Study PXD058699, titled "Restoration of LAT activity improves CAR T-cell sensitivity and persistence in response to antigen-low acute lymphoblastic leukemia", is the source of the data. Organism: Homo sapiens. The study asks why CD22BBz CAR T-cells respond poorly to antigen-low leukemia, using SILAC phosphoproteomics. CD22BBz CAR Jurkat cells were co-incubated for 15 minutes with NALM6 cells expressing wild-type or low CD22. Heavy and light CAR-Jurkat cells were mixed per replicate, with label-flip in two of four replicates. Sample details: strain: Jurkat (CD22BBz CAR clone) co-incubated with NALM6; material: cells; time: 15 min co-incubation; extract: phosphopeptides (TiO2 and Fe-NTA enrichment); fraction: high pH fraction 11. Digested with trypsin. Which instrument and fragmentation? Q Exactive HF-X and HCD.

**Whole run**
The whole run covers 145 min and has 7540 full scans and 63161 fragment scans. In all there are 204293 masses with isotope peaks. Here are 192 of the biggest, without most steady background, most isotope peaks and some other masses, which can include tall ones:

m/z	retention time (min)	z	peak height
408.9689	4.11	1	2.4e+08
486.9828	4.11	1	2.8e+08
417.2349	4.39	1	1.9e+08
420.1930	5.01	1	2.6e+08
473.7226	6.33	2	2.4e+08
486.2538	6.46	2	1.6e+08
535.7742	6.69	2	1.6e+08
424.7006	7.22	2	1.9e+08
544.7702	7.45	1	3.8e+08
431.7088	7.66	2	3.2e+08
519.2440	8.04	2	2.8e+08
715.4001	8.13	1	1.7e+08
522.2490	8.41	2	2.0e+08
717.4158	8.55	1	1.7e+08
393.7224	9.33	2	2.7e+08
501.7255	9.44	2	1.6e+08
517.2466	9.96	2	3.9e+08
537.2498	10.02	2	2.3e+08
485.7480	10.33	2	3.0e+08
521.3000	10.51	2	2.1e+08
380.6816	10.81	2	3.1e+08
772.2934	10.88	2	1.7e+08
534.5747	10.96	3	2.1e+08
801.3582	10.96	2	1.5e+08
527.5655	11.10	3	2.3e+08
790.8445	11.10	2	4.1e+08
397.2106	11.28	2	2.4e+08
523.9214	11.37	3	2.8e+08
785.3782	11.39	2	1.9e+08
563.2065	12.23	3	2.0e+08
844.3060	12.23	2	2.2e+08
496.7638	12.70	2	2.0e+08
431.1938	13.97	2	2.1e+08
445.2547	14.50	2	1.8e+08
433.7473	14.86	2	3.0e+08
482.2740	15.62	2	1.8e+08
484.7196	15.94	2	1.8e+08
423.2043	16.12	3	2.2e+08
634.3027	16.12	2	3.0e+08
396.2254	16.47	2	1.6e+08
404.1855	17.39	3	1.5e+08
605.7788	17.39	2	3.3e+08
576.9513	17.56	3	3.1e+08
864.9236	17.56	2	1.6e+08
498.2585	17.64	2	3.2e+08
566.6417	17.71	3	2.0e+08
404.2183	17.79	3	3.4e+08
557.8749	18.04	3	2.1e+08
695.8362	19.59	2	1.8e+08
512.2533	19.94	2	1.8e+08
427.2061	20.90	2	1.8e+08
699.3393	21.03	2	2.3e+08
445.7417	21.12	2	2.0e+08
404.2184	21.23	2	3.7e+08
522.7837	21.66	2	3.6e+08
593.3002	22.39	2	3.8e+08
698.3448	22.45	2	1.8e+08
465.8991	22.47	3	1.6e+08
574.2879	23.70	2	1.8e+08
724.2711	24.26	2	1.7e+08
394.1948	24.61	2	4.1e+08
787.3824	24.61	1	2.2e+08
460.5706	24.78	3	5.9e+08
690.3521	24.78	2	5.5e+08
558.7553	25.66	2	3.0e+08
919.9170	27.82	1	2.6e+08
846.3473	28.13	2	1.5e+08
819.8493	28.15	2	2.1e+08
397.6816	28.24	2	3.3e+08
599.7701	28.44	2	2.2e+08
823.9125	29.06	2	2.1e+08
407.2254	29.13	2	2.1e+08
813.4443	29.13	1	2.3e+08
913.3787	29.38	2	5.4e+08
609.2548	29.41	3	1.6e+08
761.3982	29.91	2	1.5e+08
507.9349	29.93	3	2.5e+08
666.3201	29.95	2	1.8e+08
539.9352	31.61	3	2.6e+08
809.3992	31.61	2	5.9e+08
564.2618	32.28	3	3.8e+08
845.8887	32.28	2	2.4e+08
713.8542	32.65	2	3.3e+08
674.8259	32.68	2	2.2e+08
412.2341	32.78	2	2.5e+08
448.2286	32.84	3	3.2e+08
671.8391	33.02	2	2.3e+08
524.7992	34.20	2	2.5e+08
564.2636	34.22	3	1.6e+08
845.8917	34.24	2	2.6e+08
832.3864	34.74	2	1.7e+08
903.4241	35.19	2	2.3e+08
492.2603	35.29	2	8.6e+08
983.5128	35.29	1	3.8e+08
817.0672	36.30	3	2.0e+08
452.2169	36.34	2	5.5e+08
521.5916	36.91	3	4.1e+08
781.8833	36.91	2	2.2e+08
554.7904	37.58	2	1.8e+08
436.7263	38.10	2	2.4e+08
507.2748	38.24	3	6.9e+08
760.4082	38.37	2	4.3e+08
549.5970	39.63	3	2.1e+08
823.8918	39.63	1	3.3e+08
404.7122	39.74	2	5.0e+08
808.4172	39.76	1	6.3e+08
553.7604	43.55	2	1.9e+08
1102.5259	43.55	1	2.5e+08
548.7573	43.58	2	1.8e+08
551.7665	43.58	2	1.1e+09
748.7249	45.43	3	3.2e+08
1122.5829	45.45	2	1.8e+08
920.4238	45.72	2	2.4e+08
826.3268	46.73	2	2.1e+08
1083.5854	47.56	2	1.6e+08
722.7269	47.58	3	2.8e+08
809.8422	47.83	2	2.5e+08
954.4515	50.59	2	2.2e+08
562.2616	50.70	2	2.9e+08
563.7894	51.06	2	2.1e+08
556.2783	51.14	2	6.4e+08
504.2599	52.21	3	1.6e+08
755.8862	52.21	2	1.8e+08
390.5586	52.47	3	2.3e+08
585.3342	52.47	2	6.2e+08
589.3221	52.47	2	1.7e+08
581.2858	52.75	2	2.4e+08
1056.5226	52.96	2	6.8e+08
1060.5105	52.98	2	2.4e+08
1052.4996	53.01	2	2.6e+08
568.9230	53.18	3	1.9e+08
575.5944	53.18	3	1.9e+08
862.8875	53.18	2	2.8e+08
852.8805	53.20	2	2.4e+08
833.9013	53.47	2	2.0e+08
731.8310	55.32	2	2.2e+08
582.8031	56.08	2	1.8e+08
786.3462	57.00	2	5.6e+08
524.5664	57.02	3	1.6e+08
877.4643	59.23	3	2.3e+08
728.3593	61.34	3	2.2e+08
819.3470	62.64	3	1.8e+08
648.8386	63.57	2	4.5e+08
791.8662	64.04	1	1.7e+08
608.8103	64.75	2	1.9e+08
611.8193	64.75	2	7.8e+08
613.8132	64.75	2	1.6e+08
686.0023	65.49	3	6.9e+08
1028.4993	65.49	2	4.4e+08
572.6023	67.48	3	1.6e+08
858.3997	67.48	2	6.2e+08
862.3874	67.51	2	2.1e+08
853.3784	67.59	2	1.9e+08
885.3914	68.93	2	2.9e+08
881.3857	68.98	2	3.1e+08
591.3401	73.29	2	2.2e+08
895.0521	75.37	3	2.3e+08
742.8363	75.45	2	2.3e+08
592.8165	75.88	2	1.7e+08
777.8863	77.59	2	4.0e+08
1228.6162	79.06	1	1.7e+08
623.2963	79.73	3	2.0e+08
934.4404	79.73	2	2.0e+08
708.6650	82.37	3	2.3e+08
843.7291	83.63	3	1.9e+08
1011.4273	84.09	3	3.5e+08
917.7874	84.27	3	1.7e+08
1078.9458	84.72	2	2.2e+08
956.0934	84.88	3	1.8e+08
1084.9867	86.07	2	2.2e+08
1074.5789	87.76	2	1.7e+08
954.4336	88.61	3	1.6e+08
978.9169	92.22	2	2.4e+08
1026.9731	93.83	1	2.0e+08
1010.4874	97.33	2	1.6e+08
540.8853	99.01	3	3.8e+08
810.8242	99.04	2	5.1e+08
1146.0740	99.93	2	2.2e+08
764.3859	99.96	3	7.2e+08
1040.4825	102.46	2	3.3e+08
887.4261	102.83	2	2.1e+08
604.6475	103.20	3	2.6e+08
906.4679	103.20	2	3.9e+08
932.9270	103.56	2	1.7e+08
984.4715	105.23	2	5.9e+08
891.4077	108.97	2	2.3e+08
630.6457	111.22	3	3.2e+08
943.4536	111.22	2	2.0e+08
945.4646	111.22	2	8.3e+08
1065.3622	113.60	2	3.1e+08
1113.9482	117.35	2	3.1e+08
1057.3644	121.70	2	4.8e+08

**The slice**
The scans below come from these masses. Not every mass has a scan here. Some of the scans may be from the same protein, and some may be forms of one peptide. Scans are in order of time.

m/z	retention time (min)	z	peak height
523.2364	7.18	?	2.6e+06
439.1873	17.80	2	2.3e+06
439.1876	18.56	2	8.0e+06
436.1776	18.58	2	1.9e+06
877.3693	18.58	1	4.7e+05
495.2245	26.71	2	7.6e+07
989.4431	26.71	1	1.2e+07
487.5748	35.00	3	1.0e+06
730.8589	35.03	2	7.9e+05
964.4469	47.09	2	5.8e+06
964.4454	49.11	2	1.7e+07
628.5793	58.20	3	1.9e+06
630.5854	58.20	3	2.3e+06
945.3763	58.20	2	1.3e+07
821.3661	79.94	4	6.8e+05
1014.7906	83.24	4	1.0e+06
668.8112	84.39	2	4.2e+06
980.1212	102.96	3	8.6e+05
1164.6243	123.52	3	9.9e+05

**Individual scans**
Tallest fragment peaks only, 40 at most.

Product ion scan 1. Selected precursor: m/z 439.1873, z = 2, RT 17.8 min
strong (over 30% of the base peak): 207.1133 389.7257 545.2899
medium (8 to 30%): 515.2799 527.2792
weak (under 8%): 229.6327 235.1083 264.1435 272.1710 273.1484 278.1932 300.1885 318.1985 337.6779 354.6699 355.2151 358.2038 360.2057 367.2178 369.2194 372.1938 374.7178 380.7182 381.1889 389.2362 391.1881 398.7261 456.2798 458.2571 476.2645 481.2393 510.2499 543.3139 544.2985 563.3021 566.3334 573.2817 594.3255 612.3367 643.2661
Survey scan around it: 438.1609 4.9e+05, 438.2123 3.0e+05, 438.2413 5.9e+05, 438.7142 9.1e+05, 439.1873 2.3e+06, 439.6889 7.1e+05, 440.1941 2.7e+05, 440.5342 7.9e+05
Candidate peptides:
* SFSS[Phospho]AHR[Label:13C(6)] | 0.70
* SFS[Phospho]SAHR[Label:13C(6)] | 0.30
Source protein: PAS domain-containing serine/threonine-protein kinase (PASK, Q96RG2)
Interpreted peaks (best match): 207.11 a2 | 229.63 y4-98^2 | 235.11 b2 | 273.15 y5-98^2 | 300.19 y2-18 | 318.20 y2 | 389.24 y3 | 458.26 y4-98 | 545.29 y5-98 | 643.27 y5

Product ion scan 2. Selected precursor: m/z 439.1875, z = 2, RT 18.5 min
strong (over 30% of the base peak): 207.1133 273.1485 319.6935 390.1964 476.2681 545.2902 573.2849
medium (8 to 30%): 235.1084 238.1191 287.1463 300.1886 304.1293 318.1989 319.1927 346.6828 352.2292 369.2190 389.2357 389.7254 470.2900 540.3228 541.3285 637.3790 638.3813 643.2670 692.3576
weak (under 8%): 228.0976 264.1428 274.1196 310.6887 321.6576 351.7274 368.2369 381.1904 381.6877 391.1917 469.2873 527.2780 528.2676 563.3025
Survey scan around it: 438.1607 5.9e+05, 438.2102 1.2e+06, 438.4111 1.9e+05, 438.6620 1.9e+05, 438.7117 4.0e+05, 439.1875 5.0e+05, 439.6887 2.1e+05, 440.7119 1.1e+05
Candidate peptides:
* SFS[Phospho]SAHR[Label:13C(6)] | 0.98
Source protein: PAS domain-containing serine/threonine-protein kinase (PASK, Q96RG2)
Interpreted peaks: 207.11 a2 | 235.11 b2 | 273.15 y5-98^2 | 300.19 y2-18 | 304.13 b3-98 | 318.20 y2 | 346.68 y6-98^2 | 389.24 y3 | 390.20 precursor-98^2 | 476.27 y4 | 545.29 y5-98 | 643.27 y5 | 692.36 y6-98

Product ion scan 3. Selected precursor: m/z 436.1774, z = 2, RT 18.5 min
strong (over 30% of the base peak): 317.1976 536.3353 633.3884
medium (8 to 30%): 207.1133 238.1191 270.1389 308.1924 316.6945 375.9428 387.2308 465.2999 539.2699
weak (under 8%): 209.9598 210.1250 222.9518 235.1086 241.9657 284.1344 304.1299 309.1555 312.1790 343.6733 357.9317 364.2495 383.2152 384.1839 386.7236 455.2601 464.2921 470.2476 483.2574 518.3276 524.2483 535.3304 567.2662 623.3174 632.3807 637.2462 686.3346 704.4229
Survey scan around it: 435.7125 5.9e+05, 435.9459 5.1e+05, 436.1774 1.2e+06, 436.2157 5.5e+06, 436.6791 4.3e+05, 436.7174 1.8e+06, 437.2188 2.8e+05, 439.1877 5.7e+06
Compared with scan 2, the neutral mass is about 6.02 Da lighter. Shared peaks include scan 2's b2. Moved by the same mass: scan 2's y2 to 312.18, y3 to 383.22, y4 to 470.25, y5 to 637.25.
Candidate peptides:
* SFS[Phospho]SAHR | 0.98
Source protein: PAS domain-containing serine/threonine-protein kinase (PASK, Q96RG2)
Interpreted peaks: 207.11 a2 | 235.11 b2 | 270.14 y5-98^2 | 304.13 b3-98 | 312.18 y2 | 343.67 y6-98^2 | 383.22 y3 | 470.25 y4 | 539.27 y5-98 | 637.25 y5 | 686.33 y6-98

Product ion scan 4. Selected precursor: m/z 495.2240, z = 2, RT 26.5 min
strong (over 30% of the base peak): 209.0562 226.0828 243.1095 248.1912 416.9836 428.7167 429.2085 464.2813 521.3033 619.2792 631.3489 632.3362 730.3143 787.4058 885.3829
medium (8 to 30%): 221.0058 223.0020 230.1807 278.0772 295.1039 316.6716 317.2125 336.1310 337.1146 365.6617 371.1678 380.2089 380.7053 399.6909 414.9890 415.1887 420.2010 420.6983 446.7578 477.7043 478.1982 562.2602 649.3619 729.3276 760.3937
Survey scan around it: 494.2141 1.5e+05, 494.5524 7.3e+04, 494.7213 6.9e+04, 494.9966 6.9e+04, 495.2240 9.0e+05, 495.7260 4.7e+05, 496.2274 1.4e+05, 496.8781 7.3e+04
Candidate peptides:
* NQQGFS[Phospho]PK[Label:2H(4)] | 0.99
Source protein: Kinesin-like protein KIF15 (KIF15, Q9NS87)
Interpreted peaks: 226.08 b2-17 | 230.18 y2-18 | 243.11 b2 | 248.19 y2 | 317.21 y3-98 | 365.66 y6-17^2 | 371.17 b3 | 415.19 y3 | 464.28 y4-98 | 521.30 y5-98 | 562.26 y4 | 619.28 y5 | 649.36 y6-98 | 729.33 y6-18 | 730.31 y6-17

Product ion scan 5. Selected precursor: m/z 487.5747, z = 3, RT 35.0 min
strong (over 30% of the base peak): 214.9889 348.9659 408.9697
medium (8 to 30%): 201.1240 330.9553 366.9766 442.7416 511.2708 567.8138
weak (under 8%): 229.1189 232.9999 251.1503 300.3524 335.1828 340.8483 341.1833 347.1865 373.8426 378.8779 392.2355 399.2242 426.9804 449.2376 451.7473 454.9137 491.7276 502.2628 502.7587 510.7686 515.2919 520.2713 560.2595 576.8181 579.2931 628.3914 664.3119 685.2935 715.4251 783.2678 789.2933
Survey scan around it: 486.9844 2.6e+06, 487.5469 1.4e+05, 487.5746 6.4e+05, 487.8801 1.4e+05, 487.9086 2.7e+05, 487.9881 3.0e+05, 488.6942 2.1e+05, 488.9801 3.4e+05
Candidate peptides:
* DLLHSQR[Label:13C(6)]DS[Phospho]AAR[Label:13C(6)] | 0.75
* other | 0.25
Source protein: PAS domain-containing serine/threonine-protein kinase (PASK, Q96RG2), if the peptide is right
Interpreted peaks: 201.12 a2 | 229.12 b2 | 373.84 y9^3 | 392.24 y4-98 | 399.22 y7-98^2 | 442.74 y8-98^2 | 454.91 precursor-98^3 | 491.73 y8^2 | 511.27 y9-98^2 | 560.26 y9^2 | 567.81 y10-98^2

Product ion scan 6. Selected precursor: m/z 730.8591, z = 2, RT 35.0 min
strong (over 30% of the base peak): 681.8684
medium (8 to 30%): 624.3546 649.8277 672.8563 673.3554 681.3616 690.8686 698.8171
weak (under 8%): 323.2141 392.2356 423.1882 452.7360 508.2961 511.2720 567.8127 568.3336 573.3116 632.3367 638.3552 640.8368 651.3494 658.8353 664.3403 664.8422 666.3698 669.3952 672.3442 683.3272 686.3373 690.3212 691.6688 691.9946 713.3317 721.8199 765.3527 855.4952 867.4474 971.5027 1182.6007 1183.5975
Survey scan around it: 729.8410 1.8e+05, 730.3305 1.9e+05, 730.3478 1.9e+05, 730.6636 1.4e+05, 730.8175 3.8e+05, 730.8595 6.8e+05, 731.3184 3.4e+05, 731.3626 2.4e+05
Candidate peptides:
* DLLHSQR[Label:13C(6)]DS[Phospho]AAR[Label:13C(6)] | 0.98
Source protein: PAS domain-containing serine/threonine-protein kinase (PASK, Q96RG2)
Interpreted peaks: 323.21 y3 | 392.24 y4-98 | 511.27 y9-98^2 | 567.81 y10-98^2 | 624.35 y11-98^2 | 664.34 y11-18^2 | 664.84 y11-17^2 | 669.40 y6-98 | 673.36 y11^2 | 681.87 precursor-98^2 | 971.50 b8 | 1182.60 b11-98 | 1183.60 b11-98+i

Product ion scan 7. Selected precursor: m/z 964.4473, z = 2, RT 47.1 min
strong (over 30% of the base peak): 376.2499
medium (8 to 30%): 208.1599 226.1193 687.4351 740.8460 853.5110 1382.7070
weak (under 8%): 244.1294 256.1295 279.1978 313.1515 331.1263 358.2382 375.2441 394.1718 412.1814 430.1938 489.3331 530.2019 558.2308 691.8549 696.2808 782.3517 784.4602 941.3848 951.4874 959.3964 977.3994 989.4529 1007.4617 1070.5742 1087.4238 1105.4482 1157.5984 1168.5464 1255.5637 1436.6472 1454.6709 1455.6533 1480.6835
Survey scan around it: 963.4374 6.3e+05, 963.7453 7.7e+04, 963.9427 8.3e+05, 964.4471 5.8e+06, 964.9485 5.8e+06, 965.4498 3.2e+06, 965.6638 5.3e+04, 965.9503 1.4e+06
Candidate peptides:
* VSSSSPQSGC[Carbamidomethyl]PS[Phospho]PTIPAGK[Label:2H(4)] | 0.99
Source protein: Putative Polycomb group protein ASXL2 (ASXL2, Q76L83)
Interpreted peaks: 208.16 y2 | 226.12 internal PQ | 256.13 b3-18 | 279.20 y3 | 313.15 internal SPQ | 358.24 y4-18 | 376.25 y4 | 430.19 b5-18 | 489.33 y5 | 530.20 internal PQSGC[Carbamidomethyl] | 687.44 y7 | 691.85 y14-98^2 | 740.85 y14^2 | 853.51 y9-98 | 951.49 y9 | 959.40 b10-18 | 977.40 b10 | 1157.60 y12-98 | 1168.55 y11 | 1255.56 y12 | 1382.71 y14-98 | 1454.67 b15-98 | 1480.68 y14

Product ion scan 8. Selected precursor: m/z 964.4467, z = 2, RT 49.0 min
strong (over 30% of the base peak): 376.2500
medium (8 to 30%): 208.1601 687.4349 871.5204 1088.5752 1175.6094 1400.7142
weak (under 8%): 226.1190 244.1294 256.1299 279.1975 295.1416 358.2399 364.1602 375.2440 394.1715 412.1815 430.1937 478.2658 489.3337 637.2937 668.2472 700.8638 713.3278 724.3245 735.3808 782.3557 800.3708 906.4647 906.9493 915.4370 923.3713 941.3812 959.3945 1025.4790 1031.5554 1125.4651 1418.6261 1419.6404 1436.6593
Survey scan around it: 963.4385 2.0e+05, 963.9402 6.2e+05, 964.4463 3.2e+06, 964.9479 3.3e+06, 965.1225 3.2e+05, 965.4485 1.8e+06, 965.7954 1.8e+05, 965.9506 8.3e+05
Same precursor as scan 7, but 2 min later. A modification may sit on another residue here, which would move the fragments between the two sites. Recurring here: that scan's y2, y3, y4, y5 and y7.
Candidate peptides:
* VSSSS[Phospho]PQSGC[Carbamidomethyl]PSPTIPAGK[Label:2H(4)] | 0.85
* VSS[Phospho]SSPQSGC[Carbamidomethyl]PSPTIPAGK[Label:2H(4)] | 0.05
Source protein: Putative Polycomb group protein ASXL2 (ASXL2, Q76L83)
Interpreted peaks (best match): 208.16 y2 | 226.12 internal PQ | 256.13 b3-18 | 279.20 y3 | 358.24 y4-18 | 376.25 y4 | 430.19 b5-98 | 489.33 y5 | 687.43 y7 | 700.86 y14^2 | 735.38 y15-98^2 | 871.52 y9 | 959.39 b10-98 | 1031.56 y10 | 1088.58 y11 | 1175.61 y12 | 1400.71 y14

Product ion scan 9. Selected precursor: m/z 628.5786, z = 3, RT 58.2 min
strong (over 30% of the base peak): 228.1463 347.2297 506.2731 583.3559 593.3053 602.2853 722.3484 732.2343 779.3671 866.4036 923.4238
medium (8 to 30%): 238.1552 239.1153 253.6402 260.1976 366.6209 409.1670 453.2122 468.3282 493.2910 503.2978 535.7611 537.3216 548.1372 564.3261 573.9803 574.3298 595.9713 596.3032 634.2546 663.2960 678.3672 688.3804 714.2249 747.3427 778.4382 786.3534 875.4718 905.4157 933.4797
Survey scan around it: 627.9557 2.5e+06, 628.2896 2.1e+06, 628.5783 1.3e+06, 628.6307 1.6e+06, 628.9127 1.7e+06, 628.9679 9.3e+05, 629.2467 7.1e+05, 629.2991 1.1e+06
Candidate peptides:
* THS[Phospho]TSSS[Phospho]LGSGESPFSR | 0.10
* THS[Phospho]TSS[Phospho]SLGSGESPFSR | 0.10
* THSTS[Phospho]SS[Phospho]LGSGESPFSR | 0.10
* THSTSS[Phospho]S[Phospho]LGSGESPFSR | 0.10
* other | 0.60
Source protein: Protein NDRG3 (NDRG3, Q9UGV2), if the peptide is right
Interpreted peaks (best match): 239.12 b2 | 253.64 y4^2 | 453.21 y9-18^2 | 506.27 y4 | 593.31 y5 | 722.35 y6 | 779.37 y7 | 866.40 y8 | 905.42 y9-18 | 923.42 y9

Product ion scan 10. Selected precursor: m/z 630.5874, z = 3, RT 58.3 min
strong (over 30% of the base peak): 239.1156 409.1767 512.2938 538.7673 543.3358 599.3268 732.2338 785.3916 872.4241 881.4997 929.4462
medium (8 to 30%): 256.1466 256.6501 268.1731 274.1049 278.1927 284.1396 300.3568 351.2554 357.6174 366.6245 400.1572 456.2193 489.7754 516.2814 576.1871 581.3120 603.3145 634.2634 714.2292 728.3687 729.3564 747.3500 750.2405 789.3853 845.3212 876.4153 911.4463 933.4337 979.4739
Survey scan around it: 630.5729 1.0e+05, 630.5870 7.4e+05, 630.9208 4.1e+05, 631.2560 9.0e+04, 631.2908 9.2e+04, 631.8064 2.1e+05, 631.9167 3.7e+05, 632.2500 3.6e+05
Candidate peptides:
* THS[Phospho]TS[Phospho]SSLGSGESPFSR[Label:13C(6)] | 0.20
* THS[Phospho]TSS[Phospho]SLGSGESPFSR[Label:13C(6)] | 0.15
* THS[Phospho]TSSS[Phospho]LGSGESPFSR[Label:13C(6)] | 0.15
* THSTS[Phospho]S[Phospho]SLGSGESPFSR[Label:13C(6)] | 0.10
* other | 0.40
Source protein: Protein NDRG3 (NDRG3, Q9UGV2), if the peptide is right
Interpreted peaks (best match): 239.12 b2 | 256.65 y4^2 | 268.17 y2 | 274.10 internal SGE | 456.22 y9-18^2 | 512.29 y4 | 576.19 b5-98 | 581.31 y5-18 | 599.33 y5 | 728.37 y6 | 785.39 y7 | 872.42 y8 | 929.45 y9

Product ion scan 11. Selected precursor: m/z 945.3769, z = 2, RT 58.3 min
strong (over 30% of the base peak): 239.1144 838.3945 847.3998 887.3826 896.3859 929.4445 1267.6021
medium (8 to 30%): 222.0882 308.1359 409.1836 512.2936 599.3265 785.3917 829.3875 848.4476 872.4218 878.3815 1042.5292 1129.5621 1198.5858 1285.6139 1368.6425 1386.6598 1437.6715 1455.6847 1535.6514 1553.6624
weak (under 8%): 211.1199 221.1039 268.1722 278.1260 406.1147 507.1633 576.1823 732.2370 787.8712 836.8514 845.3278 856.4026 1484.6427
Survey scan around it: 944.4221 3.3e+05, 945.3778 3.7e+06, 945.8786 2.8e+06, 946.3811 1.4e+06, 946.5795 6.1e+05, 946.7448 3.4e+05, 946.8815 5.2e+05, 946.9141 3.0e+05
Candidate peptides:
* THS[Phospho]TSS[Phospho]SLGSGESPFSR[Label:13C(6)] | 0.75
* THS[Phospho]TS[Phospho]SSLGSGESPFSR[Label:13C(6)] | 0.20
Source protein: Protein NDRG3 (NDRG3, Q9UGV2)
Interpreted peaks (best match): 211.12 a2 | 221.10 b2-18 | 239.11 b2 | 268.17 y2 | 308.14 b3-98 | 406.11 b3 | 409.18 b4-98 | 507.16 b4 | 512.29 y4 | 576.18 b5-18 | 599.33 y5 | 785.39 y7 | 872.42 y8 | 896.39 precursor-98^2 | 929.44 y9 | 1042.53 y10 | 1129.56 y11 | 1198.59 y12-98 | 1285.61 y13-98 | 1386.66 y14-98 | 1484.64 y14 | 1553.66 y15-98

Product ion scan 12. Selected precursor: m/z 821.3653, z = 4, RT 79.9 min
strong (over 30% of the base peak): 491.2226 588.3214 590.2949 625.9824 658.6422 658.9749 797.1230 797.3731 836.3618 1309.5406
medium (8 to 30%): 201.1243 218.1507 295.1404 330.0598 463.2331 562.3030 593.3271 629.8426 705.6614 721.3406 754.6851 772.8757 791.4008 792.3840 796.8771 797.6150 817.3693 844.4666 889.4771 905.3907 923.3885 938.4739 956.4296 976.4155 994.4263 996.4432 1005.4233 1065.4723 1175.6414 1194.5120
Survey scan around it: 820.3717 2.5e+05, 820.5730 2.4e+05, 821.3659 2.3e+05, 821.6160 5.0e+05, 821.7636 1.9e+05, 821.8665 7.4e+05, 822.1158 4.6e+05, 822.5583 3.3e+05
Candidate peptides:
* [Gln->pyro-Glu]-QLEHVMDSAAEDPQS[Phospho]PKT[Phospho]PPHFQTHLAK | 0.99
Source protein: Kinesin-like protein KIF15 (KIF15, Q9NS87)
Interpreted peaks: 201.12 y2-17 | 218.15 y2 | 463.23 a4 | 491.22 b4 | 562.30 a5 | 588.32 y10^2 | 590.29 b5 | 629.84 y11-98^2 | 658.64 y16^3 | 658.97 y16^3+i | 721.34 b6 | 791.40 y13^2 | 796.88 precursor-98^4 | 797.12 precursor-98^4+i | 797.37 precursor-98^4+2i | 836.36 b7 | 844.47 y7 | 905.39 b8-18 | 923.39 b8 | 938.47 y16-98^2 | 976.42 b9-18 | 994.43 b9 | 1005.42 b18-98^2 | 1065.47 b10 | 1175.64 y10 | 1194.51 b11 | 1309.54 b12

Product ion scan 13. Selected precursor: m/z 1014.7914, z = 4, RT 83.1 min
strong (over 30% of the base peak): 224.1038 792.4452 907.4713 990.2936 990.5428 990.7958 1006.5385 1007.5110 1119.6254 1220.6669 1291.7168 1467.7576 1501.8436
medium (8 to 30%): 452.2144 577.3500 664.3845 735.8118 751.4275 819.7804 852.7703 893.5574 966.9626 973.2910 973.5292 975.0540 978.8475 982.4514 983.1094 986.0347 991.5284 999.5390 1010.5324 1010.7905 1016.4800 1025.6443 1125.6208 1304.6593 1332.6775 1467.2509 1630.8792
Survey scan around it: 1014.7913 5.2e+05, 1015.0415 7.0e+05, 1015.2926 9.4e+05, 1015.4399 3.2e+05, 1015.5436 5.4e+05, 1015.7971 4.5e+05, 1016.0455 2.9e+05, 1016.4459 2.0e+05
Candidate peptides:
* S[Phospho]PGVEK[Label:2H(4)]PIVK[Label:2H(4)]PTAGAGPQETNM[Oxidation]K[Label:2H(4)]EPLATLVDQSPESLK[Label:2H(4)] | 0.90
Source protein: Putative Polycomb group protein ASXL2 (ASXL2, Q76L83)
Interpreted peaks: 224.10 b3-98 | 452.21 b5-98 | 577.35 y5 | 664.38 y6 | 751.43 y14^2 | 792.45 y7 | 907.47 y8 | 990.29 precursor-98^4 | 990.54 precursor-98^4+i | 990.80 precursor-98^4+2i | 991.53 b9 | 1006.54 y9 | 1010.53 precursor-17^4 | 1010.79 precursor-17^4+i | 1119.63 y10 | 1125.62 y32^3 | 1291.72 y12 | 1332.68 y25^2 | 1467.25 y28^2 | 1467.76 y28^2+i | 1501.84 y14 | 1630.88 y15

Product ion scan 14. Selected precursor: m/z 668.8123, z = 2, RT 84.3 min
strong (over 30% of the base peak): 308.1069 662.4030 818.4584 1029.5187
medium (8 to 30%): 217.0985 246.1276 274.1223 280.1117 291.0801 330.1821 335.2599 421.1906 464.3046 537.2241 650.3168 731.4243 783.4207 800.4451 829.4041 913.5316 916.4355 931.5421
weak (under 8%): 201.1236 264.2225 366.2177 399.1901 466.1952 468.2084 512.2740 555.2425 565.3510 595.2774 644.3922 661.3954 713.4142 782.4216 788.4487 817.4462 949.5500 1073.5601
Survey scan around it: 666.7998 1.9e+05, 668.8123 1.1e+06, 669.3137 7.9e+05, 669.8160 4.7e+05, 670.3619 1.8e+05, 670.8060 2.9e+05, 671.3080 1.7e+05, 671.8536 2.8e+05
Candidate peptides:
* FC[Carbamidomethyl]LSS[Phospho]PTEALK[Label:2H(4)] | 0.99
Source protein: Putative Polycomb group protein ASXL2 (ASXL2, Q76L83)
Interpreted peaks: 201.12 internal LS | 246.13 internal C[Carbamidomethyl]L-28 | 264.22 y2 | 274.12 internal C[Carbamidomethyl]L | 280.11 a2 | 308.11 b2 | 335.26 y3 | 366.22 y7-98^2 | 399.19 internal PTEA | 421.19 b3 | 464.30 y4 | 512.27 internal PTEAL | 565.35 y5 | 595.28 y10^2 | 644.39 y6-18 | 662.40 y6 | 731.42 y7-98 | 818.46 y8-98 | 829.40 y7 | 916.44 y8 | 931.54 y9-98 | 1029.52 y9

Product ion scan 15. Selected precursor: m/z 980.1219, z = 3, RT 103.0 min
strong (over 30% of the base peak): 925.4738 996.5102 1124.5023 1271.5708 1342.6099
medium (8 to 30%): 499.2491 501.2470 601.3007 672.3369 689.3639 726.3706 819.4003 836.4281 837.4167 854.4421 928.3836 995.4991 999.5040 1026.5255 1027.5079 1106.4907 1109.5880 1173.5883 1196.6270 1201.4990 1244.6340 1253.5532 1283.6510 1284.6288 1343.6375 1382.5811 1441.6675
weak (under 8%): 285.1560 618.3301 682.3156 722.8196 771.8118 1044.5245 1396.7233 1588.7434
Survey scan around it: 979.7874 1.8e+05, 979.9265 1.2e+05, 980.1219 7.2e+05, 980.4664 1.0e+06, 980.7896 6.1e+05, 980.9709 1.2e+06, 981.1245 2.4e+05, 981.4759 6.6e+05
Candidate peptides:
* TALS[Phospho]EDR[Label:13C(6)]WSSYC[Carbamidomethyl]LSSLAAQNIC[Carbamidomethyl]TSK[Label:2H(4)] | 0.40
* T[Phospho]ALSEDR[Label:13C(6)]WSSYC[Carbamidomethyl]LSSLAAQNIC[Carbamidomethyl]TSK[Label:2H(4)] | 0.25
* TALSEDR[Label:13C(6)]WS[Phospho]SYC[Carbamidomethyl]LSSLAAQNIC[Carbamidomethyl]TSK[Label:2H(4)] | 0.15
* TALSEDR[Label:13C(6)]WSS[Phospho]YC[Carbamidomethyl]LSSLAAQNIC[Carbamidomethyl]TSK[Label:2H(4)] | 0.10
Source protein: PAS domain-containing serine/threonine-protein kinase (PASK, Q96RG2)
Interpreted peaks (best match): 499.25 y4 | 722.82 b12-98^2 | 726.37 y6 | 771.81 b12^2 | 836.43 y7-18 | 837.42 y7-17 | 854.44 y7 | 925.47 y8 | 996.51 y9 | 1109.59 y10 | 1196.63 y11 | 1201.50 b10-18 | 1283.65 y12 | 1382.58 b11 | 1396.72 y13

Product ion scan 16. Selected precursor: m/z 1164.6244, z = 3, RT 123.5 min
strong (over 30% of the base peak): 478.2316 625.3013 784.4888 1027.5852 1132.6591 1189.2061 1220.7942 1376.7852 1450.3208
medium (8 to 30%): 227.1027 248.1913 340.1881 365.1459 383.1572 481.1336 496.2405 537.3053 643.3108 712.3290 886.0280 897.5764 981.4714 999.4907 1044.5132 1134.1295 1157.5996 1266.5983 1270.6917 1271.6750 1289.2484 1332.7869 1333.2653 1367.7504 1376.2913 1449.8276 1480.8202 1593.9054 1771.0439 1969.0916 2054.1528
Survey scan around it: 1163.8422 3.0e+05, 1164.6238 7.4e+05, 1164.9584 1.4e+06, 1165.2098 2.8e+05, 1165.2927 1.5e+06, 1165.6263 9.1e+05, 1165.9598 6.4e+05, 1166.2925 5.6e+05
Candidate peptides:
* SS[Phospho]PELFSSTVLPLPADSPTHQPLLLPPLQTPK[Label:2H(4)] | 0.60
* S[Phospho]SPELFSSTVLPLPADSPTHQPLLLPPLQTPK[Label:2H(4)] | 0.25
Source protein: Putative Polycomb group protein ASXL2 (ASXL2, Q76L83)
Interpreted peaks (best match): 227.10 internal PE | 248.19 y2 | 340.19 internal PEL | 383.16 b4-98 | 481.13 b4 | 496.24 b5-98 | 537.31 internal PPLQT | 643.31 b6-98 | 784.49 y7 | 886.03 y16^2 | 897.58 y8 | 1027.59 y19^2 | 1132.66 y21^2 | 1189.21 y22^2 | 1220.79 y11 | 1289.25 y24^2 | 1332.79 y25^2 | 1367.75 y26-17^2 | 1376.29 y26^2 | 1376.79 y26^2+i | 1449.83 y27^2 | 1450.32 y27^2+i | 1771.04 y16 | 2054.15 y19

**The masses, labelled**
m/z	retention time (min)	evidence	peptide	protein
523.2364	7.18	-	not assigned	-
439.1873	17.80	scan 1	SFSS[Phospho]AHR[Label:13C(6)] (site uncertain)	PASK
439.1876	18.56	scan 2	SFS[Phospho]SAHR[Label:13C(6)]	PASK
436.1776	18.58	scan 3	SFS[Phospho]SAHR	PASK
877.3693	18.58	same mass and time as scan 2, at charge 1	SFS[Phospho]SAHR[Label:13C(6)]	PASK
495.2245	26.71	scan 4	NQQGFS[Phospho]PK[Label:2H(4)]	KIF15
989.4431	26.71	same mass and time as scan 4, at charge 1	NQQGFS[Phospho]PK[Label:2H(4)]	KIF15
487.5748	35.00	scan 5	DLLHSQR[Label:13C(6)]DS[Phospho]AAR[Label:13C(6)] (uncertain)	PASK, if the peptide is right
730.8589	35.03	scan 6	DLLHSQR[Label:13C(6)]DS[Phospho]AAR[Label:13C(6)]	PASK
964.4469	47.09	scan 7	VSSSSPQSGC[Carbamidomethyl]PS[Phospho]PTIPAGK[Label:2H(4)]	ASXL2
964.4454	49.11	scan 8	VSSSS[Phospho]PQSGC[Carbamidomethyl]PSPTIPAGK[Label:2H(4)] (site uncertain)	ASXL2
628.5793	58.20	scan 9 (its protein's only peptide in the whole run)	THS[Phospho]TSSS[Phospho]LGSGESPFSR (only a guess)	NDRG3, if the peptide is right (rests on one peptide)
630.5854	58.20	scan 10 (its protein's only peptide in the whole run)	THS[Phospho]TS[Phospho]SSLGSGESPFSR[Label:13C(6)] (only a guess)	NDRG3, if the peptide is right (rests on one peptide)
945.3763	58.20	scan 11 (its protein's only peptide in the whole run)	THS[Phospho]TSS[Phospho]SLGSGESPFSR[Label:13C(6)] (site uncertain)	NDRG3 (rests on one peptide)
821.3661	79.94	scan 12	[Gln->pyro-Glu]-QLEHVMDSAAEDPQS[Phospho]PKT[Phospho]PPHFQTHLAK	KIF15
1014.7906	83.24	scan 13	S[Phospho]PGVEK[Label:2H(4)]PIVK[Label:2H(4)]PTAGAGPQETNM[Oxidation]K[Label:2H(4)]EPLATLVDQSPESLK[Label:2H(4)]	ASXL2
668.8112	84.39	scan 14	FC[Carbamidomethyl]LSS[Phospho]PTEALK[Label:2H(4)]	ASXL2
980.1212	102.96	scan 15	TALS[Phospho]EDR[Label:13C(6)]WSSYC[Carbamidomethyl]LSSLAAQNIC[Carbamidomethyl]TSK[Label:2H(4)] (site uncertain)	PASK
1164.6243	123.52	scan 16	SS[Phospho]PELFSSTVLPLPADSPTHQPLLLPPLQTPK[Label:2H(4)] (site uncertain)	ASXL2

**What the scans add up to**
- Scans 1, 2, 3, 6 and 15: 3 peptides of PAS domain-containing serine/threonine-protein kinase (PASK, Q96RG2). These scans cover residues 40-46, 62-86 and 931-942 of its 1323 residues. Scan 5 may belong here too.
- Scans 4 and 12: 2 peptides of Kinesin-like protein KIF15 (KIF15, Q9NS87). These scans cover residues 563-570 and 1127-1154 of its 1388 residues.
- Scans 7, 8, 13, 14 and 16: 4 peptides of Putative Polycomb group protein ASXL2 (ASXL2, Q76L83). These scans cover residues 135-153, 530-567, 1150-1160 and 1284-1315 of its 1435 residues.